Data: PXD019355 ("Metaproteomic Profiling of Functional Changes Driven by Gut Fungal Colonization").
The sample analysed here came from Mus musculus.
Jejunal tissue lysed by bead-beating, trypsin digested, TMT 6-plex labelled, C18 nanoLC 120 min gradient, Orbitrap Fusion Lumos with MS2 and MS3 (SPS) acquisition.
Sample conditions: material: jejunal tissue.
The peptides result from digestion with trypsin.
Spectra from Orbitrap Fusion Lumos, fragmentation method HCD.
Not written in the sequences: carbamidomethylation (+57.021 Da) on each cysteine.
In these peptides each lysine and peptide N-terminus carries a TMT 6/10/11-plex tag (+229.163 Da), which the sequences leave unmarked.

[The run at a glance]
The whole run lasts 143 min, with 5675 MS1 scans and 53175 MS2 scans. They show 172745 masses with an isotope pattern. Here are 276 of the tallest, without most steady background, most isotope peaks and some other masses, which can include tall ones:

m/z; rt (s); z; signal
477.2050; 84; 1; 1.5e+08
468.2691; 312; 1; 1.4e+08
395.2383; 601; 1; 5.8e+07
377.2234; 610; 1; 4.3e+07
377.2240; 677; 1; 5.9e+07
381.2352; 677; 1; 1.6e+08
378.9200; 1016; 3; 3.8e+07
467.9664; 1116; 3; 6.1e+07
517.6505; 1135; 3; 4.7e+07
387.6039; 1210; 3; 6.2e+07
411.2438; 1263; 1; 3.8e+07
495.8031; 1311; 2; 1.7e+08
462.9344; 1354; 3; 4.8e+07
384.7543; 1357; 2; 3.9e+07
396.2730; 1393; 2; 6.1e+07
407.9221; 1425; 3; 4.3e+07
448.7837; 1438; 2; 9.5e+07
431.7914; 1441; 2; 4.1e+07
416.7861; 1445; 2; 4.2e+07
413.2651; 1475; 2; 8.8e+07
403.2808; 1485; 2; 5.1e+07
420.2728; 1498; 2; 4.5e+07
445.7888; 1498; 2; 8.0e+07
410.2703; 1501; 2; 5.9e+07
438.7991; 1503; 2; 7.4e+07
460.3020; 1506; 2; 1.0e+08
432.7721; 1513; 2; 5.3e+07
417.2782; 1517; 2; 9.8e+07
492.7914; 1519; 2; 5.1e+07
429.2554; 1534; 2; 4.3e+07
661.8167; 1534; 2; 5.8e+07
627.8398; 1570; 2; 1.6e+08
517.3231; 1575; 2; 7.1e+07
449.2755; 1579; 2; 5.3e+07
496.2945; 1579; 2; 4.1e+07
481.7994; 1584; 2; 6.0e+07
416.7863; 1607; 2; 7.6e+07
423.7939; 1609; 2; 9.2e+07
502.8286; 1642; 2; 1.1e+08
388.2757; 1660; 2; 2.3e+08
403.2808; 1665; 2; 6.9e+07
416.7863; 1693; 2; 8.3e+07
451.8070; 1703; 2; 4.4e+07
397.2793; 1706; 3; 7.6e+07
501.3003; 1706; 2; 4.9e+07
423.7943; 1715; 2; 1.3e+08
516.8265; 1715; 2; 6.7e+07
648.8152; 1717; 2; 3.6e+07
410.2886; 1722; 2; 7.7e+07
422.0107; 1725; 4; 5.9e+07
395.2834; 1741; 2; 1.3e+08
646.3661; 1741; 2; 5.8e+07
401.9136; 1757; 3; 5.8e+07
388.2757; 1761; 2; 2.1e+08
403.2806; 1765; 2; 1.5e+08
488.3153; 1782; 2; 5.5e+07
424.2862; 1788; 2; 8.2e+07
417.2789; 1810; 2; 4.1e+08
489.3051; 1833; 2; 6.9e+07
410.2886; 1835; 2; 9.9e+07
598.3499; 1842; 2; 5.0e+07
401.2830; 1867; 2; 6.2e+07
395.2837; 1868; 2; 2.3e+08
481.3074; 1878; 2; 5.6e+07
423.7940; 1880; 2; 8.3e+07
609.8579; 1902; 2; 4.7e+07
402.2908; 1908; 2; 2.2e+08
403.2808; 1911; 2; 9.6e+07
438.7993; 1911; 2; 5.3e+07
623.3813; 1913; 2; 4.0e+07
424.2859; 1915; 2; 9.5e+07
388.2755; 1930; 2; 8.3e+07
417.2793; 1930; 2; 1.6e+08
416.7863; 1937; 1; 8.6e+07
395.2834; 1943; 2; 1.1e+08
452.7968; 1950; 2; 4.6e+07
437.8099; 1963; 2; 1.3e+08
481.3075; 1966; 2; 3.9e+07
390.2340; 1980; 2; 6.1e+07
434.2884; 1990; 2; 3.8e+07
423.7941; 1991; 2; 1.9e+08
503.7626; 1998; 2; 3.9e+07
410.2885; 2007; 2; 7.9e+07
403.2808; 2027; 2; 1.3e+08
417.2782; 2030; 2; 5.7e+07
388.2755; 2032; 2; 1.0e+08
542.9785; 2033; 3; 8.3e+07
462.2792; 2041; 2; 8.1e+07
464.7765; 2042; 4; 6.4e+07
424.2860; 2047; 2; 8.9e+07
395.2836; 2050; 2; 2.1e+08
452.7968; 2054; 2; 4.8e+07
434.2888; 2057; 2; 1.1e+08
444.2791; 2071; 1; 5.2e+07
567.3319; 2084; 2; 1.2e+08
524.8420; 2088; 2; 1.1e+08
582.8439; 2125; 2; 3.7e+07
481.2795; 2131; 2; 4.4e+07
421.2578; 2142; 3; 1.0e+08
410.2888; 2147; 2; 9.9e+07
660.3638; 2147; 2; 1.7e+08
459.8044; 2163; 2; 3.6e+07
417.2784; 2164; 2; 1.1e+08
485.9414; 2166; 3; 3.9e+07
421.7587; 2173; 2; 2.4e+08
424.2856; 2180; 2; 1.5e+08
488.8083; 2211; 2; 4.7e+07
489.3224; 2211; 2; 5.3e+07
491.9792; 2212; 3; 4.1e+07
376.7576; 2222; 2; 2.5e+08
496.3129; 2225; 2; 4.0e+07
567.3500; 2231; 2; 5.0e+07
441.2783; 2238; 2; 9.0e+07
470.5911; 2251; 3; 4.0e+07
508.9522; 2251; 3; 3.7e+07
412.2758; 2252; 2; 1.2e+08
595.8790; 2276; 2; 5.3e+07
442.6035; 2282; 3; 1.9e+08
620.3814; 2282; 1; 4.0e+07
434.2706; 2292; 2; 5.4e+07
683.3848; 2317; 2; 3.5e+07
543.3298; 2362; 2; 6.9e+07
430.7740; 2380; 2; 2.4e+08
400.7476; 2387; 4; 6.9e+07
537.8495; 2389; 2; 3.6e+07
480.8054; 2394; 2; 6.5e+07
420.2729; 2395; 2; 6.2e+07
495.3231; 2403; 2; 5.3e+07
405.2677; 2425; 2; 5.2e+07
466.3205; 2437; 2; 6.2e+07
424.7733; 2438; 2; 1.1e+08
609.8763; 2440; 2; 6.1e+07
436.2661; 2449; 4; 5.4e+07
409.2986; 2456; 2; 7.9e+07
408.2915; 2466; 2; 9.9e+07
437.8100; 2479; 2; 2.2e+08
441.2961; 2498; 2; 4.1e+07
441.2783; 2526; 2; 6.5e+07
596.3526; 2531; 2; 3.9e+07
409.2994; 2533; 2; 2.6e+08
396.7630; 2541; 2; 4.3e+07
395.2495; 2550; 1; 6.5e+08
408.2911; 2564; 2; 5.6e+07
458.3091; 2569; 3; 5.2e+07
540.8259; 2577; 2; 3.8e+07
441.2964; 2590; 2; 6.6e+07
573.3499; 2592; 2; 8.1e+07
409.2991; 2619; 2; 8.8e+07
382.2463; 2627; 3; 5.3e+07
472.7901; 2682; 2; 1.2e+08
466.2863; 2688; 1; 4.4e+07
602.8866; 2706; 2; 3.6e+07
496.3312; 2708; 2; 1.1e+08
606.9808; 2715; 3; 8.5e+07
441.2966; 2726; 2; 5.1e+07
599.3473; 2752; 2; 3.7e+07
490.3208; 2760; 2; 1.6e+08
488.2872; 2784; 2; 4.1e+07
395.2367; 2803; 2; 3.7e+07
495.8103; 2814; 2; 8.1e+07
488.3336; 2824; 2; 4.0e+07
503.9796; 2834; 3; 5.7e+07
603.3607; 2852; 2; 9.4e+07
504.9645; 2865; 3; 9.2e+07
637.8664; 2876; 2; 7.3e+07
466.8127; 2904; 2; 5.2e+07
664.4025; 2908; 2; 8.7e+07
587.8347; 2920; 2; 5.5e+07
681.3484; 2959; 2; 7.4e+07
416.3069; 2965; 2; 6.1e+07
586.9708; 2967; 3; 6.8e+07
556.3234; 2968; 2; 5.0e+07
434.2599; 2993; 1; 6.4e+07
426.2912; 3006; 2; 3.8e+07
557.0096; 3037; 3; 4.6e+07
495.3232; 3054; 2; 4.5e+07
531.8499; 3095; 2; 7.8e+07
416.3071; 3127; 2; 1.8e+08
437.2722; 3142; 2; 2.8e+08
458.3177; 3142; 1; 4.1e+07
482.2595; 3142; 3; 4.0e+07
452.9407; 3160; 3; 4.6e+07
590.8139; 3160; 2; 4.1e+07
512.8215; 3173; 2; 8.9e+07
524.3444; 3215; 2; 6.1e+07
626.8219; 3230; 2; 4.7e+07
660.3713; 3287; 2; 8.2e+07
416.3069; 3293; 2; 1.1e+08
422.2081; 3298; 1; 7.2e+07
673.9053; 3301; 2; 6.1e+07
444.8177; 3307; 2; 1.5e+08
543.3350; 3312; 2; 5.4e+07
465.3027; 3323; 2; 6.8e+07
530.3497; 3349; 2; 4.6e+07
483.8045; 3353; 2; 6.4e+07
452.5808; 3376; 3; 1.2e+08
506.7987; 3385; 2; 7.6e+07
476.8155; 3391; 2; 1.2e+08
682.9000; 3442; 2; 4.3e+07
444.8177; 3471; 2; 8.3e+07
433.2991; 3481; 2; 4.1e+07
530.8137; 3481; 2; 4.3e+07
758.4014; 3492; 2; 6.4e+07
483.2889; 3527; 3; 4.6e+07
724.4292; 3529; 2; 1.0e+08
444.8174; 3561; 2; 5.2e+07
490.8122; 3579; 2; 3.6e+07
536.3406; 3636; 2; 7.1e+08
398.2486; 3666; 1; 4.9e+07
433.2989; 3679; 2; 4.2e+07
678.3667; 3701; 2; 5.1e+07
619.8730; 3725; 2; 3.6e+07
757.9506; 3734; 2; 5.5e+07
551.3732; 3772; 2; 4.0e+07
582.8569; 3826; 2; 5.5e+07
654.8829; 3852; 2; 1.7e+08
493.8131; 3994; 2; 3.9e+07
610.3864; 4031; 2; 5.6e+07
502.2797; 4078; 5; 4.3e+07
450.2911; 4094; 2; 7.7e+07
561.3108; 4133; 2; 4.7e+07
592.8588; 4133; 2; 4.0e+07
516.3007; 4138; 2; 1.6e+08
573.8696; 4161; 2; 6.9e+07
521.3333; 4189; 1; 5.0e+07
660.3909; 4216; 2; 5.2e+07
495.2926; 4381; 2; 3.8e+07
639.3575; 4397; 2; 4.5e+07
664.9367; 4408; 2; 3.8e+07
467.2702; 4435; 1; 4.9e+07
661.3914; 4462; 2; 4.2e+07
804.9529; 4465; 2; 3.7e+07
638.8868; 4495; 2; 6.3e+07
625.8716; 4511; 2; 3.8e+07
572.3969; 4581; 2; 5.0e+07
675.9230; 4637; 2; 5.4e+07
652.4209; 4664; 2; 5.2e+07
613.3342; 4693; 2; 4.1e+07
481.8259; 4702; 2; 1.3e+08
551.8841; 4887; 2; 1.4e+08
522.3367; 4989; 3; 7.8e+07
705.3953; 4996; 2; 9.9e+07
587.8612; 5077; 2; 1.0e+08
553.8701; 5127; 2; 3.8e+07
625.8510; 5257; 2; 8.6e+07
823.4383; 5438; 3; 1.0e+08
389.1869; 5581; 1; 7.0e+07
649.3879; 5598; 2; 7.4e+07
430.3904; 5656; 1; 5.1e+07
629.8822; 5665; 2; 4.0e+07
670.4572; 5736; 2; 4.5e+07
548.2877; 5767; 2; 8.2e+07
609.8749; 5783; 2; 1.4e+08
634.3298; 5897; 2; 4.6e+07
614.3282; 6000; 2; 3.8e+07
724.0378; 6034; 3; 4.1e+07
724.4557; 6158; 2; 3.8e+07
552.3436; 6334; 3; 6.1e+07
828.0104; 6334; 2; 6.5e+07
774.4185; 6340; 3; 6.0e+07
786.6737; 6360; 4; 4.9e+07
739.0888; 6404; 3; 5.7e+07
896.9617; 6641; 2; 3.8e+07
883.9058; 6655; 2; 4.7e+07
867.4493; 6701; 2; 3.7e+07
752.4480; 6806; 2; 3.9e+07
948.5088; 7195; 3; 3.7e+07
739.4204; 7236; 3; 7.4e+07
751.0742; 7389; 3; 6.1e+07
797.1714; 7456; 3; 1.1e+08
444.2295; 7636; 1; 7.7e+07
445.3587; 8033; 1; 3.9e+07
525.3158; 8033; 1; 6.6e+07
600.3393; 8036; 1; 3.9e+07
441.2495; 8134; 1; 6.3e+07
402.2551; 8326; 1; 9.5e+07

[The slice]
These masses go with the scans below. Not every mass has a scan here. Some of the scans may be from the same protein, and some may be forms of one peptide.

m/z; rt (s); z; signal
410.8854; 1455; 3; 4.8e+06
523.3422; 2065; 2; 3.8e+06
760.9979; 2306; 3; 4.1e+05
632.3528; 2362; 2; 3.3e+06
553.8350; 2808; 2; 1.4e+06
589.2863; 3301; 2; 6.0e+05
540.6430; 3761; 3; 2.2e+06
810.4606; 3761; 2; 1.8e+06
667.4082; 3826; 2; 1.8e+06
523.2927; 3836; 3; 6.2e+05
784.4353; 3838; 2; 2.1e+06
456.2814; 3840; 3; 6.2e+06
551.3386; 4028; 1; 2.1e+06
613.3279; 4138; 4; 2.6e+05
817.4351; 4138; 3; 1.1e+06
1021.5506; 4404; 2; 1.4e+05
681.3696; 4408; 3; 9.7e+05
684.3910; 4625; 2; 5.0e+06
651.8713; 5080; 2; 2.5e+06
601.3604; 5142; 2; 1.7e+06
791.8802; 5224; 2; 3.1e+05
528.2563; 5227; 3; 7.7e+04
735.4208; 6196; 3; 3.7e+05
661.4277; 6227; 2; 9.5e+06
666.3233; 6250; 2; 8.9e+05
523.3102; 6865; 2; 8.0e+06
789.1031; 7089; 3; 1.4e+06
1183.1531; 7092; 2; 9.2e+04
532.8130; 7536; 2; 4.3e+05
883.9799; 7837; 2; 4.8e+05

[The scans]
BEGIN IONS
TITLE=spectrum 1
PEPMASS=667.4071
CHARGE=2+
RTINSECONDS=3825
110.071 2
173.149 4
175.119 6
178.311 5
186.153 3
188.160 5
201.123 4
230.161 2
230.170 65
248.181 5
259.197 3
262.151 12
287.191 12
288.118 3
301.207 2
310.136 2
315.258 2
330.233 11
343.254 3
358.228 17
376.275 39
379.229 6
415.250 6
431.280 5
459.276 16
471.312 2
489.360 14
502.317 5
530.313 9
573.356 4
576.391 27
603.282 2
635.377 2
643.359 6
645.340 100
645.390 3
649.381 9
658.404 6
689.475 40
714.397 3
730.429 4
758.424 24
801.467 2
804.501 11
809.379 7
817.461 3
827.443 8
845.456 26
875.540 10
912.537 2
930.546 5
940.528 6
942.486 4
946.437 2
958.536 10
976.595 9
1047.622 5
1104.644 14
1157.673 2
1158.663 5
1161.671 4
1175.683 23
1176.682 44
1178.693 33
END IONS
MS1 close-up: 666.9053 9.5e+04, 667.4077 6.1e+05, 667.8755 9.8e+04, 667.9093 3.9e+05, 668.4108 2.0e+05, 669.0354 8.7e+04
Peak annotations:
- 376.275: y1
- 489.360: y2
- 576.391: y3
- 689.475: y4
- 804.501: y5
- 875.540: y6
- 976.595: y7
- 1047.622: y8
- 287.191: b1
- 358.228: b2
- 459.276: b3
- 530.313: b4
- 645.340: b5
- 758.424: b6
- 845.456: b7
- 958.536: b8
- 827.443: b7-18
- 940.528: b8-18
- 259.197: a1
- 330.233: a2
- 431.280: a3
- 502.317: a4
- 730.429: a6
- 817.461: a7
- 930.546: a8
- 658.404: prec-18^2+
- 201.123: int(IS)
- 288.118: int(TAD)
- 230.170: cleaved tag
Peptide candidates:
#1 GATADISLK - 0.99
Protein: Sucrase-isomaltase, intestinal (Mgam, A0A571BF69)

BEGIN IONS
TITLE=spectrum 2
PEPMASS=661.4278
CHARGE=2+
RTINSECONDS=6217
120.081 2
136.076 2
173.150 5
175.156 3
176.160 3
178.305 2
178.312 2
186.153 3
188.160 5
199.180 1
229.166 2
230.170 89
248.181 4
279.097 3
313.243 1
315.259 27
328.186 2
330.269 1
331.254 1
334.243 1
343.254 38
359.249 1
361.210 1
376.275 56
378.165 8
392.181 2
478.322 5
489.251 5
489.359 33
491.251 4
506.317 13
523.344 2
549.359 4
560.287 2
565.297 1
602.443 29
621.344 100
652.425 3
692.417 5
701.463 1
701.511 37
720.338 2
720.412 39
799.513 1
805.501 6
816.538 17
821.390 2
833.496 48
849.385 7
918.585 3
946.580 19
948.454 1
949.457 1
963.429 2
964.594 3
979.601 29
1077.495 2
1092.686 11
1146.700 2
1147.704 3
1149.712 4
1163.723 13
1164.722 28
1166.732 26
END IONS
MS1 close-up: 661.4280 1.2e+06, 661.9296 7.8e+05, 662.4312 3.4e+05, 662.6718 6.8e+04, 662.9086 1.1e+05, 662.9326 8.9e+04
Peak annotations:
- 376.275: y1
- 489.359: y2
- 602.443: y3
- 701.511: y4
- 816.538: y5
- 979.601: y6
- 343.254: b1
- 506.317: b2
- 621.344: b3
- 720.412: b4
- 833.496: b5
- 946.580: b6
- 359.249: y1-17
- 799.513: y5-17
- 315.259: a1
- 478.322: a2
- 692.417: a4
- 805.501: a5
- 918.585: a6
- 652.425: prec-18^2+
- 279.097: int(YD)
- 328.186: int(DVL)
- 378.165: int(YDV)
- 491.251: int(YDVL)
- 136.076: imm. Y
- 230.170: cleaved tag
Peptide candidates:
#1 LYDVLIK - 0.99
Protein: Sucrase-isomaltase, intestinal (Mgam, A0A571BF69)

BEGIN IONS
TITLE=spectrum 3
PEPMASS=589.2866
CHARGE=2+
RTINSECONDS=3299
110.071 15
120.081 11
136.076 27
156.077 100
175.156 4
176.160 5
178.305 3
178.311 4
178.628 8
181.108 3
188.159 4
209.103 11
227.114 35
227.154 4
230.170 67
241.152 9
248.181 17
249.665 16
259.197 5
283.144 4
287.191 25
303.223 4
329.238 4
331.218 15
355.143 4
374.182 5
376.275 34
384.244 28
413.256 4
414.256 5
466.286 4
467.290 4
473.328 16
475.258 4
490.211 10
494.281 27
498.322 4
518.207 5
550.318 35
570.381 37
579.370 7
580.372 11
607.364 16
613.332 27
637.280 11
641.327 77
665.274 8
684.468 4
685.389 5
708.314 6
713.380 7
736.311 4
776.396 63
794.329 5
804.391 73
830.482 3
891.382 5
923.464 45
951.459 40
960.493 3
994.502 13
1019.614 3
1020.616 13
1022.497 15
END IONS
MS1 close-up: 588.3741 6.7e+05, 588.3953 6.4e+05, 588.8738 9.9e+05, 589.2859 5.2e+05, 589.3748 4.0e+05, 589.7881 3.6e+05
Peak annotations:
- 156.077: y1
- 227.114: y2
- 374.182: y3
- 794.329: y6
- 891.382: y7
- 287.191: b1
- 384.244: b2
- 641.327: b4
- 804.391: b5
- 951.459: b6
- 1022.497: b7
- 209.103: y2-18
- 259.197: a1
- 613.332: a4
- 776.396: a5
- 923.464: a6
- 994.502: a7
- 355.143: int(PPC)
- 518.207: int(PPCY)
- 665.274: int(PPCYF)
- 736.311: int(PPCYFA)
- 110.071: imm. H
- 120.081: imm. F
- 136.076: imm. Y
- 230.170: cleaved tag
Peptide candidates:
#1 GPPCYFAH - 0.99
Protein: Sucrase-isomaltase, intestinal (Mgam, A0A571BF69)

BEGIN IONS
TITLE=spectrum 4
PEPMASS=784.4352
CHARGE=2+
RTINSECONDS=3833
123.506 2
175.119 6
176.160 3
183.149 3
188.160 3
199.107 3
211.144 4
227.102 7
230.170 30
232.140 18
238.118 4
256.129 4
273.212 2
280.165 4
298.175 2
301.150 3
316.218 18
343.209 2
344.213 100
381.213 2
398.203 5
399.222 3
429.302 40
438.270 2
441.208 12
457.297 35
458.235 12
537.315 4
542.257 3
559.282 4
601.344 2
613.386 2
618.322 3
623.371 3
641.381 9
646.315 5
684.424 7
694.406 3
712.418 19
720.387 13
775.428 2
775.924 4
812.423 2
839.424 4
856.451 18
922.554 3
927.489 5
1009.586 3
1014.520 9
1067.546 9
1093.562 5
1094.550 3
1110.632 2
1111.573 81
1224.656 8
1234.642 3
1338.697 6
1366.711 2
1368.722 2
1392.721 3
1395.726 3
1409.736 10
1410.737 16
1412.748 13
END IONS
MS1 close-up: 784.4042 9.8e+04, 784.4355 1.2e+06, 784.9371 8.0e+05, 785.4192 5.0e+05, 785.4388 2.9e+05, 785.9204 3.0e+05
Peak annotations:
- 175.119: y1
- 232.140: y2
- 458.235: y4
- 559.282: y5
- 646.315: y6
- 856.451: y8
- 927.489: y9
- 1014.520: y10
- 1111.573: y11
- 1224.656: y12
- 344.213: b1
- 457.297: b2
- 641.381: b4
- 712.418: b5
- 922.554: b7
- 1009.586: b8
- 1110.632: b9
- 441.208: y4-17
- 542.257: y5-17
- 839.424: y8-17
- 1093.562: y11-18
- 1094.550: y11-17
- 623.371: b4-18
- 694.406: b5-18
- 316.218: a1
- 429.302: a2
- 613.386: a4
- 684.424: a5
- 775.428: prec-18^2+
- 775.924: prec-17^2+
- 183.149: int(IP-28)
- 199.107: int(TP)
- 211.144: int(IP)
- 227.102: int(PE)
- 238.118: int(PSA-18)
- 256.129: int(PSA)
- 280.165: int(IPS-18)
- 298.175: int(IPS)
- 399.222: int(PLST)
- 230.170: cleaved tag
Peptide candidates:
#1 NIPSAPLSTPEGR - 0.99
Protein: Sucrase-isomaltase, intestinal (Mgam, A0A571BF69)

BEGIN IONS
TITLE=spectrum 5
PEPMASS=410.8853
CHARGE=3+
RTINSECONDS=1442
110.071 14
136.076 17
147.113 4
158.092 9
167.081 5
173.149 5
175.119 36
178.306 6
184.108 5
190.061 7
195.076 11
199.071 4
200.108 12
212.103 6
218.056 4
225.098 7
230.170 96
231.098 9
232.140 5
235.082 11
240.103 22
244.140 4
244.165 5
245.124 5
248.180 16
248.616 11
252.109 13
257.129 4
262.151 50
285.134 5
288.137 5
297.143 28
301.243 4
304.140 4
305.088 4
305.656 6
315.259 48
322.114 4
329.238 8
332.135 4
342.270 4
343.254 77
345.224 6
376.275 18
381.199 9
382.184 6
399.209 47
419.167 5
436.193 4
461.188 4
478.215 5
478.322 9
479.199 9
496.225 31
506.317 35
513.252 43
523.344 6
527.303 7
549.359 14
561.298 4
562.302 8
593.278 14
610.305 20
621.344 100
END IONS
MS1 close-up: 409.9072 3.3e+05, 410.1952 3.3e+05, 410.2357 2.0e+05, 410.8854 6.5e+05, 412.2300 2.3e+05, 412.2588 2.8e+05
Peak annotations:
- 175.119: y1
- 262.151: y2
- 399.209: y3
- 200.108: y3^2+
- 513.252: y4
- 257.129: y4^2+
- 610.305: y5
- 305.656: y5^2+
- 343.254: b1
- 506.317: b2
- 621.344: b3
- 158.092: y1-17
- 244.140: y2-18
- 245.124: y2-17
- 381.199: y3-18
- 382.184: y3-17
- 496.225: y4-17
- 248.616: y4-17^2+
- 593.278: y5-17
- 297.143: y5-17^2+
- 315.259: a1
- 478.322: a2
- 184.108: int(PN-28)
- 212.103: int(PN)
- 225.098: int(HS)
- 252.109: int(NH)
- 436.193: int(PNHS)
- 110.071: imm. H
- 136.076: imm. Y
- 230.170: cleaved tag
Peptide candidates:
#1 IYDPNHSR - 0.99
Protein: Sucrase-isomaltase, intestinal (Mgam, A0A571BF69)

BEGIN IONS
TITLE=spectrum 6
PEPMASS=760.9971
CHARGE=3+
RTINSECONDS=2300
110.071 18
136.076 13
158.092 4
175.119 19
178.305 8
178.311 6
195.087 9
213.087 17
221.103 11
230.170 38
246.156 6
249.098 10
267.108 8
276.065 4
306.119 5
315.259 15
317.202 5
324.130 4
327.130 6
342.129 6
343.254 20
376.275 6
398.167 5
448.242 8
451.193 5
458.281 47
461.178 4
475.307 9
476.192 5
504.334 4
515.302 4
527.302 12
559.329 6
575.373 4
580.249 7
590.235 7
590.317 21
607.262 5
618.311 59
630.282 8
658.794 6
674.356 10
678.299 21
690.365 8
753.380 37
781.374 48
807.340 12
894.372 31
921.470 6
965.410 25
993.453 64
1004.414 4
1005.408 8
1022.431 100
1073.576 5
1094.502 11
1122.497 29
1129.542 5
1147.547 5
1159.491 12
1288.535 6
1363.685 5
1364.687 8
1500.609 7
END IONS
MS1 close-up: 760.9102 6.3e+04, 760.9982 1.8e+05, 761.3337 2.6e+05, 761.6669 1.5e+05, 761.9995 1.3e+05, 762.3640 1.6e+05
Peak annotations:
- 175.119: y1
- 246.156: y2
- 607.262: y5
- 678.299: y6
- 807.340: y7
- 894.372: y8
- 965.410: y9
- 1022.431: y10
- 1159.491: y11
- 580.249: y11^2+
- 1288.535: y12
- 1500.609: y14
- 343.254: b1
- 458.281: b2
- 618.311: b3
- 781.374: b4
- 993.453: b6
- 1122.497: b7
- 630.282: b8^2+
- 658.794: b9^2+
- 158.092: y1-17
- 476.192: y4-17
- 590.235: y5-17
- 1004.414: y10-18
- 1005.408: y10-17
- 315.259: a1
- 590.317: a3
- 753.380: a4
- 1094.502: a7
- 195.087: int(HG)
- 213.087: int(PD)
- 249.098: int(EH-18)
- 267.108: int(EH)
- 276.065: int(DC)
- 306.119: int(EHG-18)
- 324.130: int(EHG)
- 342.129: int(PDE)
- 110.071: imm. H
- 136.076: imm. Y
- 230.170: cleaved tag
Peptide candidates:
#1 IDCYPDEHGASEANCSAR - 0.99
Protein: Sucrase-isomaltase, intestinal (Mgam, A0A571BF69)

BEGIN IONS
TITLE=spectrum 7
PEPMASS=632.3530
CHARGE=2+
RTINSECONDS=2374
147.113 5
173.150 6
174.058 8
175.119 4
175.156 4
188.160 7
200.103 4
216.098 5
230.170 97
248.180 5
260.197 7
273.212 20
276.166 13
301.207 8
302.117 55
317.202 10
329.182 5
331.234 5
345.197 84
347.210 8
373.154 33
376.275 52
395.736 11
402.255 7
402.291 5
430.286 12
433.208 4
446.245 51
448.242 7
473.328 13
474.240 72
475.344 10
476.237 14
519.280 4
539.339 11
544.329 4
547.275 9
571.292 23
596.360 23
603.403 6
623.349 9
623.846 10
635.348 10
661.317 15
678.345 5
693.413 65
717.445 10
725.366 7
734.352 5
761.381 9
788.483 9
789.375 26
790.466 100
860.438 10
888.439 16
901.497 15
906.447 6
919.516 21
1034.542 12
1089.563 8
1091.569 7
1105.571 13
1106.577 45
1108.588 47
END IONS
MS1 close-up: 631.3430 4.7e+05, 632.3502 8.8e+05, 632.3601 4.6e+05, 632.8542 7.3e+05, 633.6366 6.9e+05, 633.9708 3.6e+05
Peak annotations:
- 376.275: y1
- 539.339: y2
- 596.360: y3
- 693.413: y4
- 347.210: y4^2+
- 790.466: y5
- 395.736: y5^2+
- 919.516: y6
- 345.197: b1
- 474.240: b2
- 571.292: b3
- 725.366: b5
- 901.497: y6-18
- 317.202: a1
- 446.245: a2
- 623.349: prec-18^2+
- 230.170: cleaved tag
- 623.846: prec-18^2+ isotope
Peptide candidates:
#1 DEPPGYK - 0.99
Protein: Sucrase-isomaltase, intestinal (Mgam, A0A571BF69)

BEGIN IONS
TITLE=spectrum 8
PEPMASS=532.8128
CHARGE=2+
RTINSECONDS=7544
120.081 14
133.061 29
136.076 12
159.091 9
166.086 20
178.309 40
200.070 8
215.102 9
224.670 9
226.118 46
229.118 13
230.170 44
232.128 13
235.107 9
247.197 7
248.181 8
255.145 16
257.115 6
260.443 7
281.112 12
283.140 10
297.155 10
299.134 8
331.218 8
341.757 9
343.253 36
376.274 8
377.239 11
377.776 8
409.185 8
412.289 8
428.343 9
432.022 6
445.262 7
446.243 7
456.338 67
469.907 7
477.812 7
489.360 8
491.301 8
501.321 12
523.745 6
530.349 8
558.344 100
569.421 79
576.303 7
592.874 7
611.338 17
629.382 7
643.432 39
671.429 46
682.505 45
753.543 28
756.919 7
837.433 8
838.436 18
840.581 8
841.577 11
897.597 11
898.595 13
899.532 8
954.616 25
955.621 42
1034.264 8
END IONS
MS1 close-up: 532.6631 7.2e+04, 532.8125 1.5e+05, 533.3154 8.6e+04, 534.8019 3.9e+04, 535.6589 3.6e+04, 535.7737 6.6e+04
Peak annotations:
- 166.086: y1
- 281.112: y2
- 331.218: b1
- 501.321: b3
- 558.344: b4
- 671.429: b5
- 899.532: b7
- 530.349: a4
- 643.432: a5
- 120.081: imm. F
- 230.170: cleaved tag
Peptide candidates:
#1 TIGGILDF - 0.98
Protein: Sucrase-isomaltase, intestinal (Mgam, A0A571BF69)

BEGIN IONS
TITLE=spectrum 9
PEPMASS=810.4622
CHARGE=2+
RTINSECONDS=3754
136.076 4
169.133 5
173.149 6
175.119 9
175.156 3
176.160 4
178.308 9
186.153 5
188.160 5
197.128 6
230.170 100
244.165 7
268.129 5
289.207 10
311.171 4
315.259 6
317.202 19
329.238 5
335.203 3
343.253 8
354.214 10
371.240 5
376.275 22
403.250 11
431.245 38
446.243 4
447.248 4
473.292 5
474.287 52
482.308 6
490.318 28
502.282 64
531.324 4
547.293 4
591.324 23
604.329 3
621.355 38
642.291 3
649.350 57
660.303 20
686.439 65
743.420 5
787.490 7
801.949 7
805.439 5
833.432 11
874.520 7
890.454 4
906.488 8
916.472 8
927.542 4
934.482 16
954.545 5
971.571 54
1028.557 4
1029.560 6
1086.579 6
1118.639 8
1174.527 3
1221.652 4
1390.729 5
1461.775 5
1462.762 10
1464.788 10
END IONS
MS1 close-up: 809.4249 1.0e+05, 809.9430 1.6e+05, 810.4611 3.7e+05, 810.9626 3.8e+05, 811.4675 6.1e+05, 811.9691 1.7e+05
Peak annotations:
- 376.275: y1
- 490.318: y2
- 686.439: y4
- 787.490: y5
- 874.520: y6
- 971.571: y7
- 1118.639: y8
- 317.202: b1
- 431.245: b2
- 502.282: b3
- 649.350: b4
- 833.432: b6
- 934.482: b7
- 473.292: y2-17
- 954.545: y7-17
- 916.472: b7-18
- 289.207: a1
- 403.250: a2
- 474.287: a3
- 621.355: a4
- 805.439: a6
- 906.488: a7
- 801.949: prec-17^2+
- 169.133: int(PV-28)
- 197.128: int(PV)
- 311.171: int(PVN)
- 230.170: cleaved tag
Peptide candidates:
#1 SNAFPSTPVNK - 0.99
Protein: Sucrase-isomaltase, intestinal (Mgam, A0A571BF69)

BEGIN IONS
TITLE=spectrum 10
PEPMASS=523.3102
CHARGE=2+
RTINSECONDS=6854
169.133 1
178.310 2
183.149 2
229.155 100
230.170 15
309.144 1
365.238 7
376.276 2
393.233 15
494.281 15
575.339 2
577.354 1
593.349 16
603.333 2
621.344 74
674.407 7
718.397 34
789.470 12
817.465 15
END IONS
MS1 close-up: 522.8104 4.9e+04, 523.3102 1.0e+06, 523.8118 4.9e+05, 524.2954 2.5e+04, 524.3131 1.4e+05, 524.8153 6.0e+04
Peak annotations:
- 229.155: y2
- 393.233: b1
- 621.344: b3
- 718.397: b4
- 817.465: b5
- 603.333: b3-18
- 365.238: a1
- 494.281: a2
- 593.349: a3
- 789.470: a5
- 230.170: cleaved tag
Peptide candidates:
#1 YEVPVPL - 0.90
Protein: Sucrase-isomaltase, intestinal (Mgam, A0A571BF69)

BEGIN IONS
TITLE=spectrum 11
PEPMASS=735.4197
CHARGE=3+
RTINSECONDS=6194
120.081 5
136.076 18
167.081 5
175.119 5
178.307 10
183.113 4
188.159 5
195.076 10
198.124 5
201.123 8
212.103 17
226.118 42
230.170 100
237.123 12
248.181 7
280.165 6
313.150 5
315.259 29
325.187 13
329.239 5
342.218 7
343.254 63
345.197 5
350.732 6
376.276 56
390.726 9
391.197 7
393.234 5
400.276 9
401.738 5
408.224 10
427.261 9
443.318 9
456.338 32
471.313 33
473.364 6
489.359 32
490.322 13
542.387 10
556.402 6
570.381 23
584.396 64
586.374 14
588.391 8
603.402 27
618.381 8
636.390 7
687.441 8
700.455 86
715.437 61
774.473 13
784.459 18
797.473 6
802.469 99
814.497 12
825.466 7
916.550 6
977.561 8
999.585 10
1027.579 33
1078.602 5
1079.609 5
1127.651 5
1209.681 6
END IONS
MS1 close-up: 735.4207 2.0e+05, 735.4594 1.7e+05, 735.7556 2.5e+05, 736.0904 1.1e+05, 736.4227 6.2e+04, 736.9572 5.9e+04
Peak annotations:
- 376.276: y1
- 489.359: y2
- 603.402: y3
- 700.455: y4
- 350.732: y4^2+
- 814.497: y5
- 977.561: y6
- 1078.602: y7
- 343.254: b1
- 456.338: b2
- 584.396: b3
- 715.437: b4
- 802.469: b5
- 1027.579: b7
- 586.374: y3-17
- 342.218: y4-17^2+
- 797.473: y5-17
- 784.459: b5-18
- 1209.681: b9-18
- 315.259: a1
- 556.402: a3
- 687.441: a4
- 774.473: a5
- 999.585: a7
- 183.113: int(VT-18)
- 198.124: int(PQ-28)
- 201.123: int(VT)
- 212.103: int(NP)
- 226.118: int(PQ)
- 313.150: int(SPQ)
- 325.187: int(PQV)
- 136.076: imm. Y
- 230.170: cleaved tag
- 1079.609: y7 isotope
Peptide candidates:
#1 LLQMSPQVTYNPNLK - 0.99
Protein: Sucrase-isomaltase, intestinal (Mgam, A0A571BF69)

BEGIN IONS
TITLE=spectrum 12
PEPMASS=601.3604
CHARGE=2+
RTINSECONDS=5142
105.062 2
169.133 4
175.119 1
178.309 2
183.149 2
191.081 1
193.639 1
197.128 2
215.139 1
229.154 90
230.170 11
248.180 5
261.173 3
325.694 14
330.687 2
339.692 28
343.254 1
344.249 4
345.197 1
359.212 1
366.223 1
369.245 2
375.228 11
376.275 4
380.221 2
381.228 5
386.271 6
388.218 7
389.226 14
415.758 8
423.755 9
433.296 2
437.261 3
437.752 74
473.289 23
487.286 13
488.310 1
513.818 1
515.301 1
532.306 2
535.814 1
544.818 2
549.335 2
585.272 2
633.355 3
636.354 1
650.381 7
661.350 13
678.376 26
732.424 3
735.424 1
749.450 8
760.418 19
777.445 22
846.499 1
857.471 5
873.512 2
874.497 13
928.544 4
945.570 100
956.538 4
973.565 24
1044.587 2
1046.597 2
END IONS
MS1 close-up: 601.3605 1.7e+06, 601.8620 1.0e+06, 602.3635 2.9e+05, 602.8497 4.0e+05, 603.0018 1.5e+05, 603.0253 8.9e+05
Against scan 10, the neutral mass is about 156.10 Da heavier. Recurring here: scan 10's y2. Moved by the same mass: scan 10's b1 to 549.335 (b2 here), b3 to 777.445 (b4 here), b4 to 874.497 (b5 here), b5 to 973.565 (b6 here).
Peak annotations:
- 229.154: y2
- 386.271: b1
- 549.335: b2
- 678.376: b3
- 777.445: b4
- 389.226: b4^2+
- 874.497: b5
- 437.752: b5^2+
- 973.565: b6
- 487.286: b6^2+
- 535.814: b7^2+
- 532.306: b2-17
- 661.350: b3-17
- 760.418: b4-17
- 380.221: b4-18^2+
- 857.471: b5-17
- 956.538: b6-17
- 650.381: a3
- 749.450: a4
- 846.499: a5
- 945.570: a6
- 169.133: int(VP-28)
- 197.128: int(VP)
- 230.170: cleaved tag
Peptide candidates:
#1 RYEVPVPL - 0.99
Protein: Sucrase-isomaltase, intestinal (Mgam, A0A571BF69)

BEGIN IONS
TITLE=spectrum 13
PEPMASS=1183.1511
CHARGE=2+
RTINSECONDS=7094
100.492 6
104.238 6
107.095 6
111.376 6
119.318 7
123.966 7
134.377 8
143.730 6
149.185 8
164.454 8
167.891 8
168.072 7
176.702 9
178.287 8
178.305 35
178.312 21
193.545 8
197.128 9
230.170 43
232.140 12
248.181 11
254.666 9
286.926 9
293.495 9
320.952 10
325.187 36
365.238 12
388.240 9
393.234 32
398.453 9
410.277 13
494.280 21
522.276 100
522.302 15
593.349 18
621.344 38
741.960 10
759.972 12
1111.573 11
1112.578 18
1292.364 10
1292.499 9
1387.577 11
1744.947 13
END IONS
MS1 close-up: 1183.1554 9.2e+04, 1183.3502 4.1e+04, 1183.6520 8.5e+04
Peak annotations:
- 232.140: y2
- 1111.573: y11
- 1744.947: y17
- 393.234: b1
- 522.276: b2
- 621.344: b3
- 365.238: a1
- 494.280: a2
- 593.349: a3
- 325.187: int(PLN)
- 230.170: cleaved tag
Peptide candidates:
#1 YEVPVPLNIPSAPLSTPEGR - 0.90
Protein: Sucrase-isomaltase, intestinal (Mgam, A0A571BF69)

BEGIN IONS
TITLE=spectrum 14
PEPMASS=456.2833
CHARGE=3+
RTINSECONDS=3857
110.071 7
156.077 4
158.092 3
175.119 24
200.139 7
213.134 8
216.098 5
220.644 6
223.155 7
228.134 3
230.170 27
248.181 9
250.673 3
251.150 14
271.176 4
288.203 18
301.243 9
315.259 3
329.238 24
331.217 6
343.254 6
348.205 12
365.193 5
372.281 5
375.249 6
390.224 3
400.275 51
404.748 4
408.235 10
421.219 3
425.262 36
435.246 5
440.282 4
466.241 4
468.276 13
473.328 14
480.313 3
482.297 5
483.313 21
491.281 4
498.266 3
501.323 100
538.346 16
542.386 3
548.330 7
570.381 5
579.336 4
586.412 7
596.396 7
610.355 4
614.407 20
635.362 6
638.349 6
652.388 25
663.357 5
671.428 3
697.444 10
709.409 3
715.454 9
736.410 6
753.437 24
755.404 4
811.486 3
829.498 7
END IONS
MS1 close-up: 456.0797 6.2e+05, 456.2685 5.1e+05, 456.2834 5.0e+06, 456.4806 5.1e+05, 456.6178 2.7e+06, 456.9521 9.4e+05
Peak annotations:
- 175.119: y1
- 288.203: y2
- 425.262: y3
- 213.134: y3^2+
- 538.346: y4
- 652.388: y5
- 753.437: y6
- 329.238: b1
- 400.275: b2
- 501.323: b3
- 614.407: b4
- 715.454: b5
- 829.498: b6
- 158.092: y1-17
- 271.176: y2-17
- 408.235: y3-17
- 635.362: y5-17
- 736.410: y6-17
- 483.313: b3-18
- 596.396: b4-18
- 697.444: b5-18
- 811.486: b6-18
- 301.243: a1
- 372.281: a2
- 473.328: a3
- 586.412: a4
- 200.139: int(NI-28)
- 216.098: int(TN)
- 223.155: int(IH-28)
- 228.134: int(NI)
- 251.150: int(IH)
- 365.193: int(NIH)
- 466.241: int(TNIH)
- 110.071: imm. H
- 230.170: cleaved tag
Peptide candidates:
#1 VATITNIHLR - 0.99
Protein: Sucrase-isomaltase, intestinal (Mgam, A0A571BF69)

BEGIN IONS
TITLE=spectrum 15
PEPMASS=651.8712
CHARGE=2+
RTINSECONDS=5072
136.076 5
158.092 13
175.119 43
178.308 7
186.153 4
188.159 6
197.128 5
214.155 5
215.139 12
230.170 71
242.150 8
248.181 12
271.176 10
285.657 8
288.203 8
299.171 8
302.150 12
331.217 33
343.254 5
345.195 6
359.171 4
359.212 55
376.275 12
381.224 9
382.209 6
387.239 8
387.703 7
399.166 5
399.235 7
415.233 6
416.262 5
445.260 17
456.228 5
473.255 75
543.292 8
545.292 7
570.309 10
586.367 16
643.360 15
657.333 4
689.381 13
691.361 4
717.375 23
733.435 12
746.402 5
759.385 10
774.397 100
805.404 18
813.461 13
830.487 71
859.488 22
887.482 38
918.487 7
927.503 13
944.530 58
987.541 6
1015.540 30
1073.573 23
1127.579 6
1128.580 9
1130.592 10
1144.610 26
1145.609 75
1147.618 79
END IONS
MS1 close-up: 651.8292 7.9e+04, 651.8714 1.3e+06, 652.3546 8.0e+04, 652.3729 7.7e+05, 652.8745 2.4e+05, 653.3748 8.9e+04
Peak annotations:
- 175.119: y1
- 288.203: y2
- 416.262: y3
- 586.367: y5
- 733.435: y6
- 830.487: y7
- 944.530: y8
- 359.212: b1
- 473.255: b2
- 570.309: b3
- 717.375: b4
- 774.397: b5
- 887.482: b6
- 1015.540: b7
- 158.092: y1-17
- 271.176: y2-17
- 399.235: y3-17
- 813.461: y7-17
- 927.503: y8-17
- 456.228: b2-17
- 331.217: a1
- 445.260: a2
- 689.381: a4
- 746.402: a5
- 859.488: a6
- 987.541: a7
- 643.360: prec-17^2+
- 214.155: int(IQ-28)
- 242.150: int(IQ)
- 299.171: int(GIQ)
- 302.150: int(PFG)
- 359.171: int(NPF)
- 415.233: int(PFGI)
- 543.292: int(PFGIQ)
- 230.170: cleaved tag
Peptide candidates:
#1 ENPFGIQIR - 0.99
Protein: Sucrase-isomaltase, intestinal (Mgam, A0A571BF69)

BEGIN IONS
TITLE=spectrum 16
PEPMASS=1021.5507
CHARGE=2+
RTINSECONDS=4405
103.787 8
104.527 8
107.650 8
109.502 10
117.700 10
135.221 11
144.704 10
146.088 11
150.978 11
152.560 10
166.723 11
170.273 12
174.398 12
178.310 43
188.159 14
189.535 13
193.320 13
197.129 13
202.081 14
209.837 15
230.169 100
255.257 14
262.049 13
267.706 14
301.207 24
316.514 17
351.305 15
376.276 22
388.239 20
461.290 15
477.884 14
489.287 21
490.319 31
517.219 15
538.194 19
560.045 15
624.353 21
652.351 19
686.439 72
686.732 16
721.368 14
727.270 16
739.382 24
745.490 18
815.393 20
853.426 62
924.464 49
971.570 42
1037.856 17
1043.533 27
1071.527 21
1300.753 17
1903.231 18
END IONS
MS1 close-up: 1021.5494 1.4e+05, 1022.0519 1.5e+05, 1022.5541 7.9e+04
Compared with scan 9, this peptide measures about 422.18 Da heavier. Recurring here: scan 9's y1, y2, y4 and y7. Shifted by that mass: that scan's b1 to 739.382 (b5 here), b2 to 853.426 (b6 here), b3 to 924.464 (b7 here), b4 to 1071.527 (b8 here).
Peak annotations:
- 376.276: y1
- 490.319: y2
- 686.439: y4
- 971.570: y7
- 301.207: b1
- 388.239: b2
- 489.287: b3
- 652.351: b4
- 739.382: b5
- 853.426: b6
- 924.464: b7
- 1071.527: b8
- 721.368: b5-18
- 461.290: a3
- 624.353: a4
- 1043.533: a8
- 230.169: cleaved tag
Peptide candidates:
#1 ASTYSNAFPSTPVNK - 0.99
Protein: Sucrase-isomaltase, intestinal (Mgam, A0A571BF69)

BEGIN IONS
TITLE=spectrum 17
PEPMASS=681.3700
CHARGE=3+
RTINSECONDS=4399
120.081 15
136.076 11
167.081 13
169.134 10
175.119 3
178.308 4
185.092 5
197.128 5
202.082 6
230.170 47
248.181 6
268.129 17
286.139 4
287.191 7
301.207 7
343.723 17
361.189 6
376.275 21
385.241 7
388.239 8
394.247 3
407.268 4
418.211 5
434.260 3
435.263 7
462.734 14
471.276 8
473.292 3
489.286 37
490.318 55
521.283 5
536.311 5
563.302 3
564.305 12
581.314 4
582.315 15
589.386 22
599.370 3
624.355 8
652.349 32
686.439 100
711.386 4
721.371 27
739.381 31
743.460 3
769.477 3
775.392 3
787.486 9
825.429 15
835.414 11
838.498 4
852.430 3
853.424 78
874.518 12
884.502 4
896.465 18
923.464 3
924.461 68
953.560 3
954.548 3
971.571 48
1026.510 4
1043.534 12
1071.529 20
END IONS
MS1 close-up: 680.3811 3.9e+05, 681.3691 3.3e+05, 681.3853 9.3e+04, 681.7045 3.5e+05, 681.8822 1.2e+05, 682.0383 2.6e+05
The same neutral mass as scan 16, at another charge and at about the same time. Shared peaks include that scan's b5, b6, b7, b8, y1, y2, y4 and y7.
Peak annotations:
- 376.275: y1
- 490.318: y2
- 589.386: y3
- 686.439: y4
- 343.723: y4^2+
- 787.486: y5
- 394.247: y5^2+
- 874.518: y6
- 971.571: y7
- 301.207: b1
- 388.239: b2
- 489.286: b3
- 652.349: b4
- 739.381: b5
- 853.424: b6
- 924.461: b7
- 1071.529: b8
- 473.292: y2-17
- 769.477: y5-18
- 385.241: y5-18^2+
- 953.560: y7-18
- 954.548: y7-17
- 471.276: b3-18
- 721.371: b5-18
- 835.414: b6-18
- 624.355: a4
- 711.386: a5
- 825.429: a6
- 896.465: a7
- 1043.534: a8
- 167.081: int(PS-18)
- 169.134: int(PV-28)
- 185.092: int(PS)
- 197.128: int(PV)
- 202.082: int(SN)
- 268.129: int(PST-18)
- 286.139: int(PST)
- 120.081: imm. F
- 136.076: imm. Y
- 230.170: cleaved tag
Peptide candidates:
#1 ASTYSNAFPSTPVNK - 0.99
Protein: Sucrase-isomaltase, intestinal (Mgam, A0A571BF69)

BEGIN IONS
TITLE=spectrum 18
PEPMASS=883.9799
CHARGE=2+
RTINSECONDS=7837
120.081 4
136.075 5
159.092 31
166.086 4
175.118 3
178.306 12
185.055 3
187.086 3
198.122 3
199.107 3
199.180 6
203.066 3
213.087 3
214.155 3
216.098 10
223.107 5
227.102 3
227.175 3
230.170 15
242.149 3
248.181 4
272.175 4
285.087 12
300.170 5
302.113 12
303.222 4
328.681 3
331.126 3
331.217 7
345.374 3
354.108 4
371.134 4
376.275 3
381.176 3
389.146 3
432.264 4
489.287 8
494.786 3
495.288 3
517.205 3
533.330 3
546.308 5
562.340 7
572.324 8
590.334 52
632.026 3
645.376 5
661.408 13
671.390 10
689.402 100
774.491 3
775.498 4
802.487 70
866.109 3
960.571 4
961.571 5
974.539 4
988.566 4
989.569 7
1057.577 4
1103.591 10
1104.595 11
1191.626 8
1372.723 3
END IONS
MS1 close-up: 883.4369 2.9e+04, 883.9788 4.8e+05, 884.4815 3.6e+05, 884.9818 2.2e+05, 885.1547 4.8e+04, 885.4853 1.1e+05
Peak annotations:
- 166.086: y1
- 223.107: y2
- 331.217: b1
- 432.264: b2
- 489.287: b3
- 590.334: b4
- 689.402: b5
- 802.487: b6
- 988.566: b7
- 1103.591: b8
- 572.324: b4-18
- 671.390: b5-18
- 303.222: a1
- 562.340: a4
- 661.408: a5
- 774.491: a6
- 960.571: a7
- 185.055: int(DS-18)
- 199.180: int(LL-28)
- 203.066: int(DS)
- 214.155: int(QL-28)
- 216.098: int(SQ)
- 227.175: int(LL)
- 242.149: int(QL)
- 272.175: int(IW-28)
- 300.170: int(IW)
- 302.113: int(WD)
- 331.126: int(DSQ)
- 371.134: int(WDS-18)
- 389.146: int(WDS)
- 517.205: int(WDSQ)
- 120.081: imm. F
- 159.092: imm. W
- 230.170: cleaved tag
- 1104.595: b8 isotope
Peptide candidates:
#1 TTGTVIWDSQLLGF - 0.99
Protein: Sucrase-isomaltase, intestinal (Mgam, A0A571BF69)

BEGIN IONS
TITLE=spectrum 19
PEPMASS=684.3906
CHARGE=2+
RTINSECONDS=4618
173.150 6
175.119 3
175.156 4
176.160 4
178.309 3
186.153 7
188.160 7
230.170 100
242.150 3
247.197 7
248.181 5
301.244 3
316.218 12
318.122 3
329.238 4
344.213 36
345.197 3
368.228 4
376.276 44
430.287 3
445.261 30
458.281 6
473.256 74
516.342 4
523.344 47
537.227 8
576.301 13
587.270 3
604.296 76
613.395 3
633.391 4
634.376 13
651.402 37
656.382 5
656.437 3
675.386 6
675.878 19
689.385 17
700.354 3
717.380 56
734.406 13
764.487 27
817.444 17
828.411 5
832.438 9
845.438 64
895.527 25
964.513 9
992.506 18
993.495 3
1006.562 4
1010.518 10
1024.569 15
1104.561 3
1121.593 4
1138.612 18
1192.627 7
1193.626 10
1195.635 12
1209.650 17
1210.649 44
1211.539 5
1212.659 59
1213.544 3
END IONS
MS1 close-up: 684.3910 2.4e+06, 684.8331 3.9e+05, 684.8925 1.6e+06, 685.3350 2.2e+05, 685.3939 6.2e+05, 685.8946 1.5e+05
Peak annotations:
- 376.276: y1
- 523.344: y2
- 651.402: y3
- 764.487: y4
- 895.527: y5
- 1024.569: y6
- 344.213: b1
- 473.256: b2
- 604.296: b3
- 717.380: b4
- 845.438: b5
- 992.506: b6
- 633.391: y3-18
- 634.376: y3-17
- 1006.562: y6-18
- 587.270: b3-17
- 700.354: b4-17
- 828.411: b5-17
- 316.218: a1
- 445.261: a2
- 576.301: a3
- 689.385: a4
- 817.444: a5
- 964.513: a6
- 675.386: prec-18^2+
- 675.878: prec-17^2+
- 242.150: int(LQ)
- 230.170: cleaved tag
Peptide candidates:
#1 NEMLQFK - 0.99
Protein: Sucrase-isomaltase, intestinal (Mgam, A0A571BF69)

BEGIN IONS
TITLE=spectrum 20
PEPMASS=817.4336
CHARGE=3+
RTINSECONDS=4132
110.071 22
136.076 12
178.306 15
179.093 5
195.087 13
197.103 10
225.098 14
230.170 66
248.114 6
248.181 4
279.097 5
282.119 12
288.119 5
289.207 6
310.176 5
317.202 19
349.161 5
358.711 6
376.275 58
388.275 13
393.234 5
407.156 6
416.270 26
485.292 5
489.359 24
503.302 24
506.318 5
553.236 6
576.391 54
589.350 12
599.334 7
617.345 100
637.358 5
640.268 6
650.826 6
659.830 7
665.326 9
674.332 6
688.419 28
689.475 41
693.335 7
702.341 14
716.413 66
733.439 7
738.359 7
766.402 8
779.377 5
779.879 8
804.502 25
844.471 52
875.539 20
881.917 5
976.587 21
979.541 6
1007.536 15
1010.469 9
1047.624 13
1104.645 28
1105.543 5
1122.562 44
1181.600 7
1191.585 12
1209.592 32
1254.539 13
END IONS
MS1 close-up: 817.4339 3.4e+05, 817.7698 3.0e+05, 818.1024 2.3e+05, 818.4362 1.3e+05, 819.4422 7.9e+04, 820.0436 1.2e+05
Relative to scan 1, this peptide measures about 1116.48 Da heavier. Shared peaks include that scan's y1, y2, y3, y4, y5, y6, y7 and y8.
Peak annotations:
- 376.275: y1
- 489.359: y2
- 576.391: y3
- 689.475: y4
- 804.502: y5
- 875.539: y6
- 976.587: y7
- 1047.624: y8
- 1104.645: y9
- 317.202: b1
- 416.270: b2
- 503.302: b3
- 617.345: b4
- 716.413: b5
- 844.471: b6
- 1007.536: b7
- 1122.562: b8
- 1209.592: b9
- 702.341: b11^2+
- 485.292: b3-18
- 599.334: b4-18
- 1105.543: b8-17
- 1191.585: b9-18
- 693.335: b11-18^2+
- 779.377: b13-18^2+
- 289.207: a1
- 388.275: a2
- 589.350: a4
- 688.419: a5
- 979.541: a7
- 1181.600: a9
- 195.087: int(HG)
- 197.103: int(SH-28)
- 225.098: int(SH)
- 279.097: int(YD)
- 282.119: int(SHG)
- 288.119: int(TAD)
- 407.156: int(QYD)
- 110.071: imm. H
- 136.076: imm. Y
- 230.170: cleaved tag
- 779.879: b13-18^2+ isotope
Peptide candidates:
#1 SVSNVQYDSHGATADISLK - 0.99
Protein: Sucrase-isomaltase, intestinal (Mgam, A0A571BF69)

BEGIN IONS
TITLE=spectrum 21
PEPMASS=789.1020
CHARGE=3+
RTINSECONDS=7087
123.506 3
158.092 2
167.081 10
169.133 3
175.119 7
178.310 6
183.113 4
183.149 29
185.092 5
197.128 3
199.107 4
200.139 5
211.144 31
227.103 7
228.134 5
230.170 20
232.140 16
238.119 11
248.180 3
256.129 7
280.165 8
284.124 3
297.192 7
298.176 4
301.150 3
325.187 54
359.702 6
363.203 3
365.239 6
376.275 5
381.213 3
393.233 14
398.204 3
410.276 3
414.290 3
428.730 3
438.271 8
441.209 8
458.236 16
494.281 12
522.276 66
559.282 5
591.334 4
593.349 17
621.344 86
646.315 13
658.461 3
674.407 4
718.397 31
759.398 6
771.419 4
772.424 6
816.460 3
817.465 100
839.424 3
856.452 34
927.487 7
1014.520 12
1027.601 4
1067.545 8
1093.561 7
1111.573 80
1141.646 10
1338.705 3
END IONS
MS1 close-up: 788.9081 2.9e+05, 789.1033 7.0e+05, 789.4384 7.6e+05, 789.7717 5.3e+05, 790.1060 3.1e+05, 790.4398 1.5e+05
Same neutral mass as scan 13, at another charge and at about the same time. Shared peaks include that scan's b1, b2, b3, y2 and y11.
Peak annotations:
- 175.119: y1
- 232.140: y2
- 458.236: y4
- 559.282: y5
- 646.315: y6
- 759.398: y7
- 856.452: y8
- 428.730: y8^2+
- 927.487: y9
- 1014.520: y10
- 1111.573: y11
- 1338.705: y13
- 393.233: b1
- 522.276: b2
- 621.344: b3
- 718.397: b4
- 817.465: b5
- 1027.601: b7
- 1141.646: b8
- 158.092: y1-17
- 441.209: y4-17
- 839.424: y8-17
- 1093.561: y11-18
- 365.239: a1
- 494.281: a2
- 593.349: a3
- 167.081: int(PS-18)
- 169.133: int(VP-28)
- 183.149: int(PL-28)
- 185.092: int(PS)
- 197.128: int(VP)
- 199.107: int(TP)
- 200.139: int(LN-28)
- 211.144: int(PL)
- 227.103: int(PE)
- 228.134: int(LN)
- 238.119: int(PSA-18)
- 256.129: int(PSA)
- 280.165: int(IPS-18)
- 284.124: int(PEG)
- 298.176: int(IPS)
- 325.187: int(PLN)
- 438.271: int(PLNI)
- 230.170: cleaved tag
Peptide candidates:
#1 YEVPVPLNIPSAPLSTPEGR - 0.99
Protein: Sucrase-isomaltase, intestinal (Mgam, A0A571BF69)

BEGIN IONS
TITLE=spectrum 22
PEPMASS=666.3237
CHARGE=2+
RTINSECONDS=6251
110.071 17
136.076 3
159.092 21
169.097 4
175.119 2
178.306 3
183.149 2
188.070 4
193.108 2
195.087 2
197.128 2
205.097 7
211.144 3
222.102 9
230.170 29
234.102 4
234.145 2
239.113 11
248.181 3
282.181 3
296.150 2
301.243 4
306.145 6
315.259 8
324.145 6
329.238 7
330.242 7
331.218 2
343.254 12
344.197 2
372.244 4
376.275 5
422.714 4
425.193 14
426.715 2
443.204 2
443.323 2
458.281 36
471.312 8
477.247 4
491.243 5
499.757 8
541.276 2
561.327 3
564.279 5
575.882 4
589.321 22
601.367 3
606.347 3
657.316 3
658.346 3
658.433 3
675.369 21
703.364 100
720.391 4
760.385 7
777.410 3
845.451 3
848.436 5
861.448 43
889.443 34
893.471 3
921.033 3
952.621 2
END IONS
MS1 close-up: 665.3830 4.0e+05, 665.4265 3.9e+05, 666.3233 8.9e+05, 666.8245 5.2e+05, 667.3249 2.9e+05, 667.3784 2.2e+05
Peak annotations:
- 205.097: y1
- 306.145: y2
- 443.204: y3
- 343.254: b1
- 458.281: b2
- 589.321: b3
- 703.364: b4
- 889.443: b5
- 564.279: b7^2+
- 425.193: y3-18
- 315.259: a1
- 561.327: a3
- 675.369: a4
- 861.448: a5
- 657.316: prec-18^2+
- 239.113: int(HT)
- 296.150: int(WH-28)
- 324.145: int(WH)
- 110.071: imm. H
- 159.092: imm. W
- 230.170: cleaved tag
Peptide candidates:
#1 IDMNWHTW - 0.99
Protein: Sucrase-isomaltase, intestinal (Mgam, A0A571BF69)

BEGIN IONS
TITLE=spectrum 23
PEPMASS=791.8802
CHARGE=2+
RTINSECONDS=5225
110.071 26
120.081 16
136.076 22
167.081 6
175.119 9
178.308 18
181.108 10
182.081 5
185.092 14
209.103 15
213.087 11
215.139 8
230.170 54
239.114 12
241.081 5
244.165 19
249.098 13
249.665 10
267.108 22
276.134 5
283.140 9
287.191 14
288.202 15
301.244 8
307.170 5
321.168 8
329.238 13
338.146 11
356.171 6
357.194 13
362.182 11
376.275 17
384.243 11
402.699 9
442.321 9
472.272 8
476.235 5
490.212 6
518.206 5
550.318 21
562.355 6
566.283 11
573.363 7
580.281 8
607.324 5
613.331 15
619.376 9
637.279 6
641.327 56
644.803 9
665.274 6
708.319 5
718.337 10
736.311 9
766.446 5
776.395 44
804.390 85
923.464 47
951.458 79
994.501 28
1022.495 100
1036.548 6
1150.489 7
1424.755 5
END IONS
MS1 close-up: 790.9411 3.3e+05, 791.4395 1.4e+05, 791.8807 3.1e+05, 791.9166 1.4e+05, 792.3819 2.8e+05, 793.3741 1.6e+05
Against scan 3, the neutral mass is about 405.19 Da heavier. Shared peaks include scan 3's b1, b2, b4, b5, b6 and b7.
Peak annotations:
- 182.081: y1
- 287.191: b1
- 384.243: b2
- 641.327: b4
- 804.390: b5
- 951.458: b6
- 1022.495: b7
- 580.281: b8^2+
- 644.803: b9^2+
- 613.331: a4
- 776.395: a5
- 923.464: a6
- 994.501: a7
- 181.108: int(AH-28)
- 209.103: int(AH)
- 239.114: int(HE-28)
- 249.098: int(HE-18)
- 267.108: int(HE)
- 338.146: int(AHE)
- 356.171: int(FAH)
- 518.206: int(PPCY)
- 665.274: int(PPCYF)
- 736.311: int(PPCYFA)
- 110.071: imm. H
- 120.081: imm. F
- 136.076: imm. Y
- 230.170: cleaved tag
Peptide candidates:
#1 GPPCYFAHELY - 0.99
Protein: Sucrase-isomaltase, intestinal (Mgam, A0A571BF69)

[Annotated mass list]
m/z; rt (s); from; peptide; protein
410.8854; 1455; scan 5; IYDPNHSR; Mgam
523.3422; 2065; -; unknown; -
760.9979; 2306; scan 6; IDCYPDEHGASEANCSAR; Mgam
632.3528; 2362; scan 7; DEPPGYK; Mgam
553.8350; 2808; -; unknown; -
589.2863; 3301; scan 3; GPPCYFAH; Mgam
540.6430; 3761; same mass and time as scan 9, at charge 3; SNAFPSTPVNK; Mgam
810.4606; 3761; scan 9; SNAFPSTPVNK; Mgam
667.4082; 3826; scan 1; GATADISLK; Mgam
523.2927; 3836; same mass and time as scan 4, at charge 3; NIPSAPLSTPEGR; Mgam
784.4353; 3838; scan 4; NIPSAPLSTPEGR; Mgam
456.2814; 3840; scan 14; VATITNIHLR; Mgam
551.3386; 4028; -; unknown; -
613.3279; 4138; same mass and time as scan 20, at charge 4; SVSNVQYDSHGATADISLK; Mgam
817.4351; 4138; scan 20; SVSNVQYDSHGATADISLK; Mgam
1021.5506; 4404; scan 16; ASTYSNAFPSTPVNK; Mgam
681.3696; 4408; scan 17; ASTYSNAFPSTPVNK; Mgam
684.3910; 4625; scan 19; NEMLQFK; Mgam
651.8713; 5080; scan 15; ENPFGIQIR; Mgam
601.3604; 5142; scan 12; RYEVPVPL; Mgam
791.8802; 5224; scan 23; GPPCYFAHELY; Mgam
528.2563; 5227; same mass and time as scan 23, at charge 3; GPPCYFAHELY; Mgam
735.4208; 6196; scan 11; LLQMSPQVTYNPNLK; Mgam
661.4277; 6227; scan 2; LYDVLIK; Mgam
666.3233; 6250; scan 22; IDMNWHTW; Mgam
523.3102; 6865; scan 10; YEVPVPL; Mgam
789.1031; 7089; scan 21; YEVPVPLNIPSAPLSTPEGR; Mgam
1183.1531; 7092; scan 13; YEVPVPLNIPSAPLSTPEGR; Mgam
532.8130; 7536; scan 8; TIGGILDF; Mgam
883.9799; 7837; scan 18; TTGTVIWDSQLLGF; Mgam

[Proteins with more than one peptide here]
- Scans 1, 2, 3, 4, 5, 6, 7, 8, 9, 10, 11, 12, 13, 14, 15, 16, 17, 18, 19, 20, 21, 22 and 23: 21 peptides of Sucrase-isomaltase, intestinal (Mgam, A0A571BF69). These scans cover residues 895-919, 938-955, 967-1011, 1021-1071, 1074-1087, 1118-1125, 1131-1137 and 1181-1188 of its 3616 residues.